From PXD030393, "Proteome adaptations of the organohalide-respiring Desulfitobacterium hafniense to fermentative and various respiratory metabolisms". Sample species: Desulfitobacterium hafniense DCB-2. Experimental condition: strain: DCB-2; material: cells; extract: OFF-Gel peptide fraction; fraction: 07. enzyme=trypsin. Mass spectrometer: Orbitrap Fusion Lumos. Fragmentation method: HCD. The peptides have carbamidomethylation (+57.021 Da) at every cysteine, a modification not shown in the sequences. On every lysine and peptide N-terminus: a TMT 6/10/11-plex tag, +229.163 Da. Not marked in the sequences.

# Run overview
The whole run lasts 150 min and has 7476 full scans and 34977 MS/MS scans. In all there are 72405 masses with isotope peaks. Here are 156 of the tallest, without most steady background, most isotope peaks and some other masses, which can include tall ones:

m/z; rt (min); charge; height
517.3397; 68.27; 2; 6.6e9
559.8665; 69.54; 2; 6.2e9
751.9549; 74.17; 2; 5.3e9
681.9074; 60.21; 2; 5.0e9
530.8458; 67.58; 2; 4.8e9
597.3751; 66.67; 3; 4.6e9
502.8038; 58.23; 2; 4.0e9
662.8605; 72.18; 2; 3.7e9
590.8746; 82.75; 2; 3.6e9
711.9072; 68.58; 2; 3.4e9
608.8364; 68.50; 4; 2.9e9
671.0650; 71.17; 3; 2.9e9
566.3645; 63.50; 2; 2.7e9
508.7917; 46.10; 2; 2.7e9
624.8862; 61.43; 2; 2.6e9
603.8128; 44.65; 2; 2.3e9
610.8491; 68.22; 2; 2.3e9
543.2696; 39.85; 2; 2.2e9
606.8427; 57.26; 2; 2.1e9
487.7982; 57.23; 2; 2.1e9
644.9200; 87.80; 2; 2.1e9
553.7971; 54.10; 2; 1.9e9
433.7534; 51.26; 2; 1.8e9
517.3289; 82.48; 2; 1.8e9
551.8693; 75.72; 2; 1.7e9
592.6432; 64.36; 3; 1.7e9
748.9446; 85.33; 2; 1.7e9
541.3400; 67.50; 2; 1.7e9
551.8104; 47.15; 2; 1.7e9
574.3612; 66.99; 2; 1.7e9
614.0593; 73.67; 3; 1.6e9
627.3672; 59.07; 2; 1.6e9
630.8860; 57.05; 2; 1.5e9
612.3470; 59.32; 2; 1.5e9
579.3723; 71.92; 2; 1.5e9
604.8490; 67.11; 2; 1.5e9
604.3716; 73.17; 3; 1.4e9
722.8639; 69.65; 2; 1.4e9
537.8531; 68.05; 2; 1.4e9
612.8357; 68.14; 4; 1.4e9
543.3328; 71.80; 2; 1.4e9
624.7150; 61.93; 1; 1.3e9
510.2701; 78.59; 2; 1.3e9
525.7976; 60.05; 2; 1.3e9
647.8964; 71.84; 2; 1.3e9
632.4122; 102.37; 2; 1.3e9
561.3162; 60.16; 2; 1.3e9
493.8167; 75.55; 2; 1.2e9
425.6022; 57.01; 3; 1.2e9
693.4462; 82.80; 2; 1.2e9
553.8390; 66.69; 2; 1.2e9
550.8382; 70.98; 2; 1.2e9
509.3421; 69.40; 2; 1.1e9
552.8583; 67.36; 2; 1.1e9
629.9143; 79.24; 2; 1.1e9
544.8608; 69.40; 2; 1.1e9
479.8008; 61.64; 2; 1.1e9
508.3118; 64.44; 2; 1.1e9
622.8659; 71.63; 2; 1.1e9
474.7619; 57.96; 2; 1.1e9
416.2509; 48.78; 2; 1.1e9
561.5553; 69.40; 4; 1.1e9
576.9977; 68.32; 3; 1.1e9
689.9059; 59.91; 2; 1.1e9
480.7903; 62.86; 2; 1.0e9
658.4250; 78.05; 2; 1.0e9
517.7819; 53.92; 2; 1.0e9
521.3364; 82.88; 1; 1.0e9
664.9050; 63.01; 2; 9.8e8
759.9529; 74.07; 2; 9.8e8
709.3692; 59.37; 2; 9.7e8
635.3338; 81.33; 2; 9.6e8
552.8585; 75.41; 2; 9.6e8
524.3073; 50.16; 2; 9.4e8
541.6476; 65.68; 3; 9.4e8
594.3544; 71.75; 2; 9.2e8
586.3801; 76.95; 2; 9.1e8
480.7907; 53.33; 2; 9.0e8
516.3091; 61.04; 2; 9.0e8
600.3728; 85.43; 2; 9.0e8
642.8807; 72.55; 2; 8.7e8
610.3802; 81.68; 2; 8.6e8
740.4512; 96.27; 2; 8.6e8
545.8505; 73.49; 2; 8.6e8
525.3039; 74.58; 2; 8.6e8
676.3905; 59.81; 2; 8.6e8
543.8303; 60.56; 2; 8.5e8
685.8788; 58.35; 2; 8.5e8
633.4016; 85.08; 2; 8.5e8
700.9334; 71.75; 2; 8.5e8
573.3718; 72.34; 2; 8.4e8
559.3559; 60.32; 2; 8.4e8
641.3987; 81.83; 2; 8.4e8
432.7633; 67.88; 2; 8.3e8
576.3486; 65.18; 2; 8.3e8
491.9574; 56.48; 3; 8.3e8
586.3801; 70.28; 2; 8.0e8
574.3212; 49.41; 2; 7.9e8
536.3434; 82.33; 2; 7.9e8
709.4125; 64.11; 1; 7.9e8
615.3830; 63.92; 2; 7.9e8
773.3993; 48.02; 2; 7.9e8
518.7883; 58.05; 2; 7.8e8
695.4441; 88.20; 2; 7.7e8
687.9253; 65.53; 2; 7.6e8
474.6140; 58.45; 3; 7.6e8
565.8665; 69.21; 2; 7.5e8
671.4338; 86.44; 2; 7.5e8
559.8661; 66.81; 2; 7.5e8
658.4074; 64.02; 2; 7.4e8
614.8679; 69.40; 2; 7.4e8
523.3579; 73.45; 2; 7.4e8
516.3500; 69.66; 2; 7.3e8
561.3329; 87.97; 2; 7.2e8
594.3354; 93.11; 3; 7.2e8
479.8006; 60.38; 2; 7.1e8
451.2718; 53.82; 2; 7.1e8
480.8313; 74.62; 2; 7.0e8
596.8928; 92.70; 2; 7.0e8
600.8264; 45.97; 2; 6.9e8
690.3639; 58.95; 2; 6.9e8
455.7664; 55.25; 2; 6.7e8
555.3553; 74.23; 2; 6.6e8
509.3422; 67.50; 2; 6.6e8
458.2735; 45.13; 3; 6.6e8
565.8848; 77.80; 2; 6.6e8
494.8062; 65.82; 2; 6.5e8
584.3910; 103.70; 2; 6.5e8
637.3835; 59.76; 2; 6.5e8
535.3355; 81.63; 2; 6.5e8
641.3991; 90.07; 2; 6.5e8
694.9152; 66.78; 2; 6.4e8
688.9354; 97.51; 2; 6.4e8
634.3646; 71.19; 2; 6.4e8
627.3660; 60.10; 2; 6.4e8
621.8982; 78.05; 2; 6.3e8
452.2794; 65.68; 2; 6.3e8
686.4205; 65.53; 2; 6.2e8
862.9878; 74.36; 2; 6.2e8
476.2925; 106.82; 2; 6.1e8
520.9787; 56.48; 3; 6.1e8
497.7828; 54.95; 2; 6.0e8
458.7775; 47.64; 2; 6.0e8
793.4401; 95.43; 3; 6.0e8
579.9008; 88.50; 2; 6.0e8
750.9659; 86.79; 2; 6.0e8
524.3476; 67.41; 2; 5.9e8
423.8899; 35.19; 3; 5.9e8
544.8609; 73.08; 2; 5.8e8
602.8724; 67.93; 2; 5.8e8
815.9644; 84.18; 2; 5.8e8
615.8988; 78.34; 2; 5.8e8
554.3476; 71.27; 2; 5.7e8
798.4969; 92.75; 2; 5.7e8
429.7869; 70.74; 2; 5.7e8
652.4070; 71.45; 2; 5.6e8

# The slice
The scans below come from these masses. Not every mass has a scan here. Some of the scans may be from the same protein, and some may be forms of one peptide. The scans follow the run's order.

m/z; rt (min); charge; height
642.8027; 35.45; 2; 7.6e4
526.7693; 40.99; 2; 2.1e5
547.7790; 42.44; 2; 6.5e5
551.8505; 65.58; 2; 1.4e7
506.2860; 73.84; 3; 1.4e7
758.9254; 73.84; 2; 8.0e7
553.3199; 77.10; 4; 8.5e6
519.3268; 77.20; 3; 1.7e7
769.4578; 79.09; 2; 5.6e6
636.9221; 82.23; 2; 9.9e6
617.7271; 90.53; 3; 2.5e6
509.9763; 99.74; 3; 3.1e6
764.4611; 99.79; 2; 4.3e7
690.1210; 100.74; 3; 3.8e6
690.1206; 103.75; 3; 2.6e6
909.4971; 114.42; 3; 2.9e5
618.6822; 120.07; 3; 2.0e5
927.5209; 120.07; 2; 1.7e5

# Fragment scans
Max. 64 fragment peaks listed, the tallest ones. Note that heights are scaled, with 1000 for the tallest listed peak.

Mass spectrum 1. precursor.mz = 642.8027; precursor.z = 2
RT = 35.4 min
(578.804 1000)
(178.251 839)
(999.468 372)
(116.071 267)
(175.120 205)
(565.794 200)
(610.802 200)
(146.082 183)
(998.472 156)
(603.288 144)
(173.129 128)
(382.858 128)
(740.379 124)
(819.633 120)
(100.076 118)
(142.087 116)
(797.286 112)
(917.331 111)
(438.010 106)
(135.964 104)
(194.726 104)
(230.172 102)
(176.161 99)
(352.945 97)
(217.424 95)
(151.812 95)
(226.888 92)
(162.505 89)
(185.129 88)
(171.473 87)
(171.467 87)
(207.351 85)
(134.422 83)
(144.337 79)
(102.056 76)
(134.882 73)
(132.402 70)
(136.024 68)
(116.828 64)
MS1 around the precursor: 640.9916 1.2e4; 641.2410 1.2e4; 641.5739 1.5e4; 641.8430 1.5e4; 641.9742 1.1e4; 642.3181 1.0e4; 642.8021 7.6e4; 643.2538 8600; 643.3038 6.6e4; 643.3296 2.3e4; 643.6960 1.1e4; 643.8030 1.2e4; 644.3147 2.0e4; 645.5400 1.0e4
Call: not identified

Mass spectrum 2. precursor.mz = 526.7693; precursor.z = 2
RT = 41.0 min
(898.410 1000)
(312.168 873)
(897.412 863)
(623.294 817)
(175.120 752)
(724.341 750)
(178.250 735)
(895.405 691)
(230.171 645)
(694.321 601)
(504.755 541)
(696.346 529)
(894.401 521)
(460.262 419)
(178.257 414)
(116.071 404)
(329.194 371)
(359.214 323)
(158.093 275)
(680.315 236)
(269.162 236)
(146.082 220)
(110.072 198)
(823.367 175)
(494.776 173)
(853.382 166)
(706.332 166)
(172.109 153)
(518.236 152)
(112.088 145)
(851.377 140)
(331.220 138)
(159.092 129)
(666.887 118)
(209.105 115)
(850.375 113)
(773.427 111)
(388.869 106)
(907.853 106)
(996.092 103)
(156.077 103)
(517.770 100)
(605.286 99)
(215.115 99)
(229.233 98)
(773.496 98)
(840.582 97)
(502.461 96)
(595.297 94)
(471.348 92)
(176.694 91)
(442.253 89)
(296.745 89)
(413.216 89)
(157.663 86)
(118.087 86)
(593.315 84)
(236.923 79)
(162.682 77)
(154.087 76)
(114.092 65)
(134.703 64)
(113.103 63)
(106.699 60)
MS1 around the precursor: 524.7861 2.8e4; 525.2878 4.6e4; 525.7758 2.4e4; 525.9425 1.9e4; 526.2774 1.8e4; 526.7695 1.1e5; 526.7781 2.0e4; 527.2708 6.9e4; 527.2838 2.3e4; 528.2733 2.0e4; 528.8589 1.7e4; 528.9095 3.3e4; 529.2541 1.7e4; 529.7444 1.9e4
Call: ETM[Dioxidation]TPGR [90%]
Protein: ABC transporter related (Dhaf_2258, B8FSS8)
Explained peaks:
312.168 → y3-NH3
623.294 → b3
175.120 → y1
724.341 → b4
230.171 → cleaved tag
694.321 → y6
696.346 → a4
460.262 → b2
329.194 → y3
359.214 → b1
158.093 → y1-NH3
706.332 → b4-H2O
112.088 → imm(R-NH3)
331.220 → a1
605.286 → b3-H2O
215.115 → y2-NH3
595.297 → a3
442.253 → b2-H2O
413.216 → y4-NH3

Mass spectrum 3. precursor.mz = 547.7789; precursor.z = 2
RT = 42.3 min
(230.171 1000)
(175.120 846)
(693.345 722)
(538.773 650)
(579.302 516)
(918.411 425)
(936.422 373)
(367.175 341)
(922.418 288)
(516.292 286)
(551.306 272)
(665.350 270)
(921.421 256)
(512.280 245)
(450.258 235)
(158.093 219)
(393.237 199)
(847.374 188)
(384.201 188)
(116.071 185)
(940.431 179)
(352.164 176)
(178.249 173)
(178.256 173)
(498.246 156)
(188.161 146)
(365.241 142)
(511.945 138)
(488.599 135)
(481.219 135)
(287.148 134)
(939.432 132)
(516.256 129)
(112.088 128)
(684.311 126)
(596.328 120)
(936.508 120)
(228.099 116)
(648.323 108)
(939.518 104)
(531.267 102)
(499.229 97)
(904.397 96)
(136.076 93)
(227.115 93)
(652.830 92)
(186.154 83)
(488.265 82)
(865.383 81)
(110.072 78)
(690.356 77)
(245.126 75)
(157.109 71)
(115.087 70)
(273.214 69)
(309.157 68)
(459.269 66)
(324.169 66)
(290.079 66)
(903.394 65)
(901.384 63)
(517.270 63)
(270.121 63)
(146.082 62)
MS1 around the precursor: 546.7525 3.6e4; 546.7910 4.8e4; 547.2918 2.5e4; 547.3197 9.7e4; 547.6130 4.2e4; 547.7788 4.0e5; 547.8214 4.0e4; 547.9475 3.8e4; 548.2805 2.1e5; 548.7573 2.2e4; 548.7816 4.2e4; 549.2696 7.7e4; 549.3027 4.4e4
Call: not identified

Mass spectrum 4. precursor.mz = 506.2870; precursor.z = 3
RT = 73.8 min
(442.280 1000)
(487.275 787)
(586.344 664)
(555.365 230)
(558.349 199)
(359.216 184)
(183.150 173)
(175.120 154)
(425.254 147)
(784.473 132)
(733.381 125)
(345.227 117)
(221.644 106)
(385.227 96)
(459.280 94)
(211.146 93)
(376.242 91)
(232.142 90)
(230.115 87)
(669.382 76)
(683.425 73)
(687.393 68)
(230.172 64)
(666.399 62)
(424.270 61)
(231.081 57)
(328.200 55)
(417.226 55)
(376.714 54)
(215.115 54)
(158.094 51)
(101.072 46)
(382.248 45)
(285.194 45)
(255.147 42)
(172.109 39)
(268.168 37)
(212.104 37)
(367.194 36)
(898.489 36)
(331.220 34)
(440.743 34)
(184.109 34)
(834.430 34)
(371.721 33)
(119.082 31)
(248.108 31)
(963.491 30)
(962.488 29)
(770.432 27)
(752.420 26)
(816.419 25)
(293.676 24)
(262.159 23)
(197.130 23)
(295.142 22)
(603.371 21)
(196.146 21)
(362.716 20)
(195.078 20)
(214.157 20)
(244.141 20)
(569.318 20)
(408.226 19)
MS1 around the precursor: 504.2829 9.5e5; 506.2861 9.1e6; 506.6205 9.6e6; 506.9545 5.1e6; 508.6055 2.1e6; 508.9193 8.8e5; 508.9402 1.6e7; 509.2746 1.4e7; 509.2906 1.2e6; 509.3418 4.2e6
Call: EQVM[Oxidation]TQIPLGR [99%]
Protein: 3-oxoacyl-[acyl-carrier-protein] reductase (Dhaf_3817, B8FRS3)
Explained peaks:
442.280 → y4
487.275 → b2
586.344 → b3
555.365 → y5
558.349 → a3
359.216 → b1
183.150 → int. IP-CO
175.120 → y1
425.254 → y4-NH3
784.473 → y7
733.381 → b4
345.227 → y3
221.644 → y4^2+
459.280 → a2
211.146 → int. IP
232.142 → y2
230.115 → int. TQ
669.382 → b4-CH4SO
683.425 → y6
230.172 → cleaved tag
666.399 → y6-NH3
424.270 → y4-H2O
328.200 → y3-NH3
215.115 → y2-NH3
158.094 → y1-NH3
101.072 → imm(Q)
268.168 → int. PLG
212.104 → int. TQ-H2O
898.489 → b6-CH4SO
331.220 → a1
834.430 → b5
963.491 → b6 isotope
962.488 → b6
770.432 → b5-CH4SO
816.419 → b5-H2O
569.318 → b3-NH3

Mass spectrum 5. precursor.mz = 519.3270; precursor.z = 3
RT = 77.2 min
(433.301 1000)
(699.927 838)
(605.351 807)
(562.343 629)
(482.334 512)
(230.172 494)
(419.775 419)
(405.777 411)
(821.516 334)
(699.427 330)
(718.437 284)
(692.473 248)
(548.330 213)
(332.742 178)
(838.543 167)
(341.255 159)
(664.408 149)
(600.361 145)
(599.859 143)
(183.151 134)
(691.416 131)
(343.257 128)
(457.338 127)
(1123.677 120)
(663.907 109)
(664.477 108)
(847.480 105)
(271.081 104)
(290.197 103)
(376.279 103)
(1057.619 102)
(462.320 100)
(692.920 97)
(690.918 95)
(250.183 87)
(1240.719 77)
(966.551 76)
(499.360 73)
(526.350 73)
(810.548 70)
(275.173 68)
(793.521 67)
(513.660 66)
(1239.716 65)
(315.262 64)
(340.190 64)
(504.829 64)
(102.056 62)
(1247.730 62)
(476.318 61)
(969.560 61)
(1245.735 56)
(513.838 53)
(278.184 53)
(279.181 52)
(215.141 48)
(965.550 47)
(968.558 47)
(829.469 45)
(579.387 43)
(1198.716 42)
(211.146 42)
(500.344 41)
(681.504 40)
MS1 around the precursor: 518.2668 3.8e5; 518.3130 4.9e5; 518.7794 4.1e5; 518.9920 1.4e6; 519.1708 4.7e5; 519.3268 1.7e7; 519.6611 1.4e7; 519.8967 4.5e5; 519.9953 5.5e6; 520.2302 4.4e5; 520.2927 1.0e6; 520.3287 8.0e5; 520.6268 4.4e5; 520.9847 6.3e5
Call: IRPIEIGDGK [99%]
Protein: GCN5-related N-acetyltransferase (Dhaf_1377, B8G2B5)
Explained peaks:
433.301 → y2
605.351 → y4
562.343 → b8^2+
482.334 → b2-NH3
230.172 → cleaved tag
419.775 → b5^2+
821.516 → b5-NH3
718.437 → y5
692.473 → b4-NH3
548.330 → y3
838.543 → b5
183.151 → int. PI-CO
343.257 → b1
1123.677 → b8
847.480 → y6
290.197 → b3-NH3^2+
376.279 → y1
1057.619 → y8
250.183 → b2^2+
499.360 → b2
810.548 → a5
315.262 → a1
340.190 → int. PIE
504.829 → b7^2+
102.056 → imm(E)
476.318 → b6^2+
829.469 → y6-H2O
579.387 → b3-NH3
211.146 → int. PI

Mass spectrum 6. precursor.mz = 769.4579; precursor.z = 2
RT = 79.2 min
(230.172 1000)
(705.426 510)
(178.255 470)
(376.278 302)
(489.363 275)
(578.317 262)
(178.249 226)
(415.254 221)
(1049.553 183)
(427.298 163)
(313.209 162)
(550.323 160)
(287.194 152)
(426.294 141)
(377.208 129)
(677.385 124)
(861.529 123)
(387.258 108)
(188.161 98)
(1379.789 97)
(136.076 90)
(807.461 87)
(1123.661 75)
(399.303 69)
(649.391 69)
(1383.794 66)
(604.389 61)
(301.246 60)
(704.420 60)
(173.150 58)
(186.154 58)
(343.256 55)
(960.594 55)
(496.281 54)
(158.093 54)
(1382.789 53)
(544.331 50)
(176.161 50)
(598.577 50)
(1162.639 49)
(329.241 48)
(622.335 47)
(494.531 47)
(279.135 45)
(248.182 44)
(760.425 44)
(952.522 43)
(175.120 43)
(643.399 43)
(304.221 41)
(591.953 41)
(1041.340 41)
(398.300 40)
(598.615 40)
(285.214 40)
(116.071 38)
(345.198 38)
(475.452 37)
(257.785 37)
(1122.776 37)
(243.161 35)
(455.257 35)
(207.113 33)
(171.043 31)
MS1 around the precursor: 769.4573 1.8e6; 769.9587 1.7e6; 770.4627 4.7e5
Call: GQYVGTVDIK [99%]
Protein: ABC transporter related (Dhaf_2258, B8FSS8)
Explained peaks:
230.172 → cleaved tag
376.278 → y1
489.363 → y2
578.317 → b3
415.254 → b2
1049.553 → b8
550.323 → a3
287.194 → b1
677.385 → b4
861.529 → y6
387.258 → a2
136.076 → imm(Y)
1123.661 → y8
649.391 → a4
604.389 → y3
960.594 → y7
1162.639 → b9

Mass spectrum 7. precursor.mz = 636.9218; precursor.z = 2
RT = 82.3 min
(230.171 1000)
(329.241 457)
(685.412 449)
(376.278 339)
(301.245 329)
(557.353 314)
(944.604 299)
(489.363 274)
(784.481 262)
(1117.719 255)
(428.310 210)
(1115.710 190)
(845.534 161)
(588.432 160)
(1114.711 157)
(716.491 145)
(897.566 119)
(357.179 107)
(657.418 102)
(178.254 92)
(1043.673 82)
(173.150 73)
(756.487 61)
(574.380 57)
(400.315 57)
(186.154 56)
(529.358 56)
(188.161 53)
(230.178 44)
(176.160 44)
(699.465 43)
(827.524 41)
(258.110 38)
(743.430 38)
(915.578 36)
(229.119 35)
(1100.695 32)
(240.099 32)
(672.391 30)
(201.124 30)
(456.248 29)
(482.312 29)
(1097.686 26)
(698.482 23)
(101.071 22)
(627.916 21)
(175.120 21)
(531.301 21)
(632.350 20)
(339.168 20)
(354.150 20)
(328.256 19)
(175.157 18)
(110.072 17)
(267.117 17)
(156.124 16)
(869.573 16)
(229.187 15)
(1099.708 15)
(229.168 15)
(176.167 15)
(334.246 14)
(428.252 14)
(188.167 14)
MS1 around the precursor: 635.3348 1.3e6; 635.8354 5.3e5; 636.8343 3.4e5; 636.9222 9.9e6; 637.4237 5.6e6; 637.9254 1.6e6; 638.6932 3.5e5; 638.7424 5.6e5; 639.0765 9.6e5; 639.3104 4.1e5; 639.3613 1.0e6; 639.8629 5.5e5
Call: VVEQVLK [99%]
Protein: Stage 0 sporulation protein A homolog (Dhaf_1285, B8G223)
Explained peaks:
230.171 → cleaved tag
329.241 → b1
685.412 → b4
376.278 → y1
301.245 → a1
557.353 → b3
944.604 → y6
489.363 → y2
784.481 → b5
428.310 → b2
845.534 → y5
588.432 → y3
716.491 → y4
897.566 → b6
357.179 → int. VEQ
657.418 → a4
756.487 → a5
400.315 → a2
529.358 → a3
699.465 → y4-NH3
827.524 → y5-H2O
258.110 → int. EQ
229.119 → int. VE
240.099 → int. EQ-H2O
201.124 → int. VE-CO
456.248 → int. VEQV
698.482 → y4-H2O
101.071 → imm(Q)
627.916 → precursor-H2O^2+
339.168 → int. VEQ-H2O
869.573 → a6

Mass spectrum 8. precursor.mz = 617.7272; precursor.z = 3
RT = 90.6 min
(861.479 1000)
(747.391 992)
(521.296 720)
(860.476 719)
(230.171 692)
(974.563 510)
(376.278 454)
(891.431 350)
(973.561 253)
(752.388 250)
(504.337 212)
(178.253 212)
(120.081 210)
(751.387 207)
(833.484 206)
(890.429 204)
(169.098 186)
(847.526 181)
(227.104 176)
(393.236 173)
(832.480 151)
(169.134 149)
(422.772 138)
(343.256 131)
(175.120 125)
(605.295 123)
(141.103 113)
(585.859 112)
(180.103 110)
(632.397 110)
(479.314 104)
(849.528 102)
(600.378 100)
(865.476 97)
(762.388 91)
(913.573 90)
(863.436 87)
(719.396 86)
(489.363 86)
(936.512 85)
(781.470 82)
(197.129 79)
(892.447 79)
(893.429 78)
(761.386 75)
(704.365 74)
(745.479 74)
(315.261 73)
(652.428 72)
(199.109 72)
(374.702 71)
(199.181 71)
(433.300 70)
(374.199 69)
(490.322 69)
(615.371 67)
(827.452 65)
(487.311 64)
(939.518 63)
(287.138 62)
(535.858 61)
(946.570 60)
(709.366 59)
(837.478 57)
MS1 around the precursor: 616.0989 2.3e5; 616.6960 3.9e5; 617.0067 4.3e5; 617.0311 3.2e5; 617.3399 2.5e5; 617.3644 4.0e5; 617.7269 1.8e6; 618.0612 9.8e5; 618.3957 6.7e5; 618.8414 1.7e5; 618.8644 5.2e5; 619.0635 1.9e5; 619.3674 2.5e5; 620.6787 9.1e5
Call: QKELIEYLK [90%]
Protein: Corrinoid protein DSY3155 (DSY3155, Q24SP8)
Explained peaks:
230.171 → cleaved tag
376.278 → y1
422.772 → b3^2+
479.314 → b4^2+
600.378 → b6^2+
489.363 → y2
781.470 → y4
652.428 → y3
535.858 → b5^2+

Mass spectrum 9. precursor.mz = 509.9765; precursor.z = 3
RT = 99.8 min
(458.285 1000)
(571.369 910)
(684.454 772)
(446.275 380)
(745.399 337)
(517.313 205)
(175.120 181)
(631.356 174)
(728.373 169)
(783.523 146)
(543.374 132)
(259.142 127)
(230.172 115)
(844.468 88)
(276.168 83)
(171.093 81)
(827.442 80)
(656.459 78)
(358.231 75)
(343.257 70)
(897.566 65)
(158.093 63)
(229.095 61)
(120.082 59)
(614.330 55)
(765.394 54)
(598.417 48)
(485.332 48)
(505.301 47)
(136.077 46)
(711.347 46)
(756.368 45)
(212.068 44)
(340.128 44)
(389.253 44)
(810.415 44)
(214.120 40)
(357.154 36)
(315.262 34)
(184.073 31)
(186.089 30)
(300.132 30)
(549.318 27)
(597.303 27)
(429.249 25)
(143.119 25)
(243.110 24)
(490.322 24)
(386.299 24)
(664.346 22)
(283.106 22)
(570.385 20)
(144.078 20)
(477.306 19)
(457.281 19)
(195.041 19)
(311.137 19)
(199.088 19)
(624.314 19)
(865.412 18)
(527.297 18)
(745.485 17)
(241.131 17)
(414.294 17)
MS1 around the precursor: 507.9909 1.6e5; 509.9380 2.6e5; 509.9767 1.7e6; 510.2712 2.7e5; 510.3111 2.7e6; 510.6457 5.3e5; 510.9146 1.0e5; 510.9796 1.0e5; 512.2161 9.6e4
Call: IDILVNNAGITR [99%]
Protein: 3-oxoacyl-[acyl-carrier-protein] reductase (Dhaf_3817, B8FRS3)
Explained peaks:
458.285 → b2
571.369 → b3
684.454 → b4
446.275 → y4
745.399 → y7
517.313 → y5
175.120 → y1
631.356 → y6
728.373 → y7-NH3
783.523 → b5
543.374 → a3
259.142 → y2-NH3
230.172 → cleaved tag
844.468 → y8
276.168 → y2
827.442 → y8-NH3
656.459 → a4
343.257 → b1
897.566 → b6
158.093 → y1-NH3
229.095 → int. NN
614.330 → y6-NH3
389.253 → y3
214.120 → int. VN
357.154 → int. NNAG
315.262 → a1
186.089 → int. NA
300.132 → int. NNA
429.249 → y4-NH3
243.110 → int. NAG

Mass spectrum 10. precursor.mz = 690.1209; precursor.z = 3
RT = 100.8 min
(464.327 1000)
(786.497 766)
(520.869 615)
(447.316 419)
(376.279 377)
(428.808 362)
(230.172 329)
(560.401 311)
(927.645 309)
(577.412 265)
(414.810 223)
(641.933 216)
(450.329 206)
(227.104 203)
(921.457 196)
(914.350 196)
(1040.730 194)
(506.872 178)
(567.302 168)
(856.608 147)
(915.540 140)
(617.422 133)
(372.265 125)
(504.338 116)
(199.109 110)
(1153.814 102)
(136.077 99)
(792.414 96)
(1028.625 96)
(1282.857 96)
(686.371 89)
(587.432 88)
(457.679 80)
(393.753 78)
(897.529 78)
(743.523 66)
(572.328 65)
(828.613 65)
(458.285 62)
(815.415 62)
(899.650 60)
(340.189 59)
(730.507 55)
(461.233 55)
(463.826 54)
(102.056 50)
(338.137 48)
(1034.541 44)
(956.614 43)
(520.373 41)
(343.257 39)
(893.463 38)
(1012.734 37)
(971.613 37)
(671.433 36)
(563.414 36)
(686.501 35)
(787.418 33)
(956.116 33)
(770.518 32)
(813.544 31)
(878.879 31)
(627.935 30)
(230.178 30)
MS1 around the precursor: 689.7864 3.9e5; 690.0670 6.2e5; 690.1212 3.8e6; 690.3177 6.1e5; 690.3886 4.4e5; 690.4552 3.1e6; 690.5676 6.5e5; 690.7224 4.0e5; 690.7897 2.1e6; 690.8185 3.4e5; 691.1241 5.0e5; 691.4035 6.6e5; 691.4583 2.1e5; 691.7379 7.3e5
Call: KVGLAILEPEIAK [99%]
Protein: Corrinoid protein DSY3155 (DSY3155, Q24SP8)
Explained peaks:
464.327 → b5^2+
786.497 → y5
520.869 → b6^2+
447.316 → y2
376.279 → y1
428.808 → b4^2+
230.172 → cleaved tag
560.401 → y3
927.645 → b5
577.412 → b7^2+
641.933 → b8^2+
227.104 → int. EP
1040.730 → b6
856.608 → b4
915.540 → y6
372.265 → b3^2+
199.109 → int. EP-CO
1153.814 → b7
1028.625 → y7
1282.857 → b8
587.432 → b1
393.753 → y5^2+
897.529 → y6-H2O
743.523 → b3
828.613 → a4
899.650 → a5
340.189 → int. LEP
102.056 → imm(E)
1012.734 → a6
671.433 → y4-H2O
686.501 → b2

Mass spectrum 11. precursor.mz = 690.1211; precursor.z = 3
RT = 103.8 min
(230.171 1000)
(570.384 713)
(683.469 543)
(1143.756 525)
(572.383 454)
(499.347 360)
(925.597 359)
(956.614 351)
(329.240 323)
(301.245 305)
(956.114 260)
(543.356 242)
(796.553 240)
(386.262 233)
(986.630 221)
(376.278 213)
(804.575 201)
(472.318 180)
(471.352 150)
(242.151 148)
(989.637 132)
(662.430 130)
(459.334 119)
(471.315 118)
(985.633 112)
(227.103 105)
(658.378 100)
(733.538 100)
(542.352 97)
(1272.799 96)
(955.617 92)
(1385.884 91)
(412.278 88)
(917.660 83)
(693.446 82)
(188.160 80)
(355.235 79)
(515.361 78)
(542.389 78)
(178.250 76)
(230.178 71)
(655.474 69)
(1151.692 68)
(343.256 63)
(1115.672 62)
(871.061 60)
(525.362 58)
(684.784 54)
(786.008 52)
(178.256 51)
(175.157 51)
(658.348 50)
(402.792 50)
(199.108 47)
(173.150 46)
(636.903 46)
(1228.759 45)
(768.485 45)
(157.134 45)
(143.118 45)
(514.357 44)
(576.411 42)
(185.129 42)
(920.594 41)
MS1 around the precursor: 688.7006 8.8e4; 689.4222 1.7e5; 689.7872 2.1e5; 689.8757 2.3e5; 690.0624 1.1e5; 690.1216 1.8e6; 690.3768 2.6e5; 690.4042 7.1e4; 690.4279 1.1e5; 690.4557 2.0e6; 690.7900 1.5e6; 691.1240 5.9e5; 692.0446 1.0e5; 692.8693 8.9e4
Call: VGLAILEPEIAKK [99%]
Protein: Corrinoid protein DSY3155 (DSY3155, Q24SP8)
Explained peaks:
230.171 → cleaved tag
570.384 → b4
683.469 → b5
1143.756 → y6
572.383 → y6^2+
499.347 → b3
925.597 → b7
329.240 → b1
301.245 → a1
796.553 → b6
386.262 → b2
376.278 → y1
804.575 → y3
471.352 → a3
242.151 → int. GLA
459.334 → y4^2+
227.103 → int. EP
733.538 → y2
1272.799 → y7
1385.884 → y8
917.660 → y4
693.446 → y8^2+
355.235 → int. GLAI
542.389 → a4
655.474 → a5
1151.692 → b9
402.792 → y3^2+
199.108 → int. EP-CO
636.903 → y7^2+
768.485 → int. PEIAK
157.134 → int. LA-CO
185.129 → int. LA

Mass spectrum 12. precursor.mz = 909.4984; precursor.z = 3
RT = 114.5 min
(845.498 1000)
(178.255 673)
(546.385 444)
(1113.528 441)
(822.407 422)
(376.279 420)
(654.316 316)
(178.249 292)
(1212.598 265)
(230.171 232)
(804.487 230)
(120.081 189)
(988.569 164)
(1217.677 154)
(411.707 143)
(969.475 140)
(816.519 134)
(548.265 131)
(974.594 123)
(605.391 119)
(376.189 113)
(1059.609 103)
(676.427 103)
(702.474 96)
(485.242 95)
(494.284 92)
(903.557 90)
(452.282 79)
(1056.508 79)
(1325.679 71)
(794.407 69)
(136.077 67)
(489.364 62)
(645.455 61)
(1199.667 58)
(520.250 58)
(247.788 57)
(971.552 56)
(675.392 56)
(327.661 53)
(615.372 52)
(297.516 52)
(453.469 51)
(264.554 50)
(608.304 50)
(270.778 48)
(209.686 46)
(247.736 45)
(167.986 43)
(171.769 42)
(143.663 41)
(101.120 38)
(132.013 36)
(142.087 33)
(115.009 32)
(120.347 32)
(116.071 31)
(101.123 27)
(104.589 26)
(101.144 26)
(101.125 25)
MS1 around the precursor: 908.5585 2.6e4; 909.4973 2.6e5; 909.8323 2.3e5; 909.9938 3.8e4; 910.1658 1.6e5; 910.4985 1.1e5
Call: TYCPAFSGVLALGTAGDNGVGIK [99%]
Protein: Succinate dehydrogenase (Dhaf_0773, B8FWV1)
Explained peaks:
546.385 → y3
1113.528 → b8
822.407 → b5
376.279 → y1
654.316 → b3
1212.598 → b9
230.171 → cleaved tag
120.081 → imm(F)
988.569 → y8
1217.677 → y11
969.475 → b6
816.519 → y6
1059.609 → y9
702.474 → y5
494.284 → b2
1056.508 → b7
1325.679 → b10
794.407 → a5
136.077 → imm(Y)
489.364 → y2
645.455 → y4
1199.667 → y11-H2O

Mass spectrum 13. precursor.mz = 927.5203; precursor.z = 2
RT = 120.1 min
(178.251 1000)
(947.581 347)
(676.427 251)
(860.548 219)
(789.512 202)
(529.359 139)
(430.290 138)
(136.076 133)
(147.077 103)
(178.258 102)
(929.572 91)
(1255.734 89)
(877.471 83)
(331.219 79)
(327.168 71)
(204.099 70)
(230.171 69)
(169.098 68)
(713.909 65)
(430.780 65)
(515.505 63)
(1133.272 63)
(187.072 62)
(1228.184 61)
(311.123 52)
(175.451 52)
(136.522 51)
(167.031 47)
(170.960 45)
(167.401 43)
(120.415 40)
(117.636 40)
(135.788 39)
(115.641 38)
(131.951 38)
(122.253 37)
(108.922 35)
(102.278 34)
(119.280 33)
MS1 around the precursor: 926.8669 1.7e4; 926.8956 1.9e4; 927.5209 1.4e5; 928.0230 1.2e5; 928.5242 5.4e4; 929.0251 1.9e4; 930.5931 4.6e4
Call: TVVFLASPAASYITGQ [99%]
Protein: 3-oxoacyl-[acyl-carrier-protein] reductase (Dhaf_3817, B8FRS3)
Explained peaks:
947.581 → b7
676.427 → b4
860.548 → b6
789.512 → b5
529.359 → b3
430.290 → b2
136.076 → imm(Y)
147.077 → y1
929.572 → b7-H2O
1255.734 → b11-H2O
331.219 → b1
327.168 → int. ASPA
204.099 → y2
230.171 → cleaved tag
169.098 → int. PA
187.072 → y2-NH3

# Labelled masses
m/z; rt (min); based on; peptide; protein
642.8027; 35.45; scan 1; not assigned; -
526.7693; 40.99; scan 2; ETM[Dioxidation]TPGR; ABC transporter related (B8FSS8)
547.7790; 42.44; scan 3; not assigned; -
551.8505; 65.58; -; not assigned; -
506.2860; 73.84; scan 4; EQVM[Oxidation]TQIPLGR; 3-oxoacyl-[acyl-carrier-protein] reductase (B8FRS3)
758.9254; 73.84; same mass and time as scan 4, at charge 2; EQVM[Oxidation]TQIPLGR; 3-oxoacyl-[acyl-carrier-protein] reductase (B8FRS3)
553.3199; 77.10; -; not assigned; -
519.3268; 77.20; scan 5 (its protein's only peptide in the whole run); IRPIEIGDGK; GCN5-related N-acetyltransferase (B8G2B5) (rests on one peptide)
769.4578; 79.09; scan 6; GQYVGTVDIK; ABC transporter related (B8FSS8)
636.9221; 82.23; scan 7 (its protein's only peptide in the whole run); VVEQVLK; Stage 0 sporulation protein A homolog (B8G223) (rests on one peptide)
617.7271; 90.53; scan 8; QKELIEYLK; DSY3155
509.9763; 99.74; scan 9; IDILVNNAGITR; 3-oxoacyl-[acyl-carrier-protein] reductase (B8FRS3)
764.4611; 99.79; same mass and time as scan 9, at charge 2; IDILVNNAGITR; 3-oxoacyl-[acyl-carrier-protein] reductase (B8FRS3)
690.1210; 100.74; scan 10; KVGLAILEPEIAK; DSY3155
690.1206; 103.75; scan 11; VGLAILEPEIAKK; DSY3155
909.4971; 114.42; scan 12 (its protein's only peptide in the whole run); TYCPAFSGVLALGTAGDNGVGIK; Succinate dehydrogenase (B8FWV1) (rests on one peptide)
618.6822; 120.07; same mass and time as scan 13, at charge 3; TVVFLASPAASYITGQ; 3-oxoacyl-[acyl-carrier-protein] reductase (B8FRS3)
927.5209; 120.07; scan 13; TVVFLASPAASYITGQ; 3-oxoacyl-[acyl-carrier-protein] reductase (B8FRS3)

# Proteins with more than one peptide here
- Scans 2 and 6: 2 peptides of ABC transporter related (Dhaf_2258, B8FSS8). These scans cover residues 217-226 and 249-255 of its 514 residues.
- Scans 4, 9 and 13: 3 peptides of 3-oxoacyl-[acyl-carrier-protein] reductase (Dhaf_3817, B8FRS3). These scans cover residues 84-95, 202-212 and 222-237 of its 247 residues.
- Scans 8, 10 and 11: 3 peptides of Corrinoid protein DSY3155 (DSY3155, Q24SP8). These scans cover residues 72-85 and 161-169 of its 216 residues.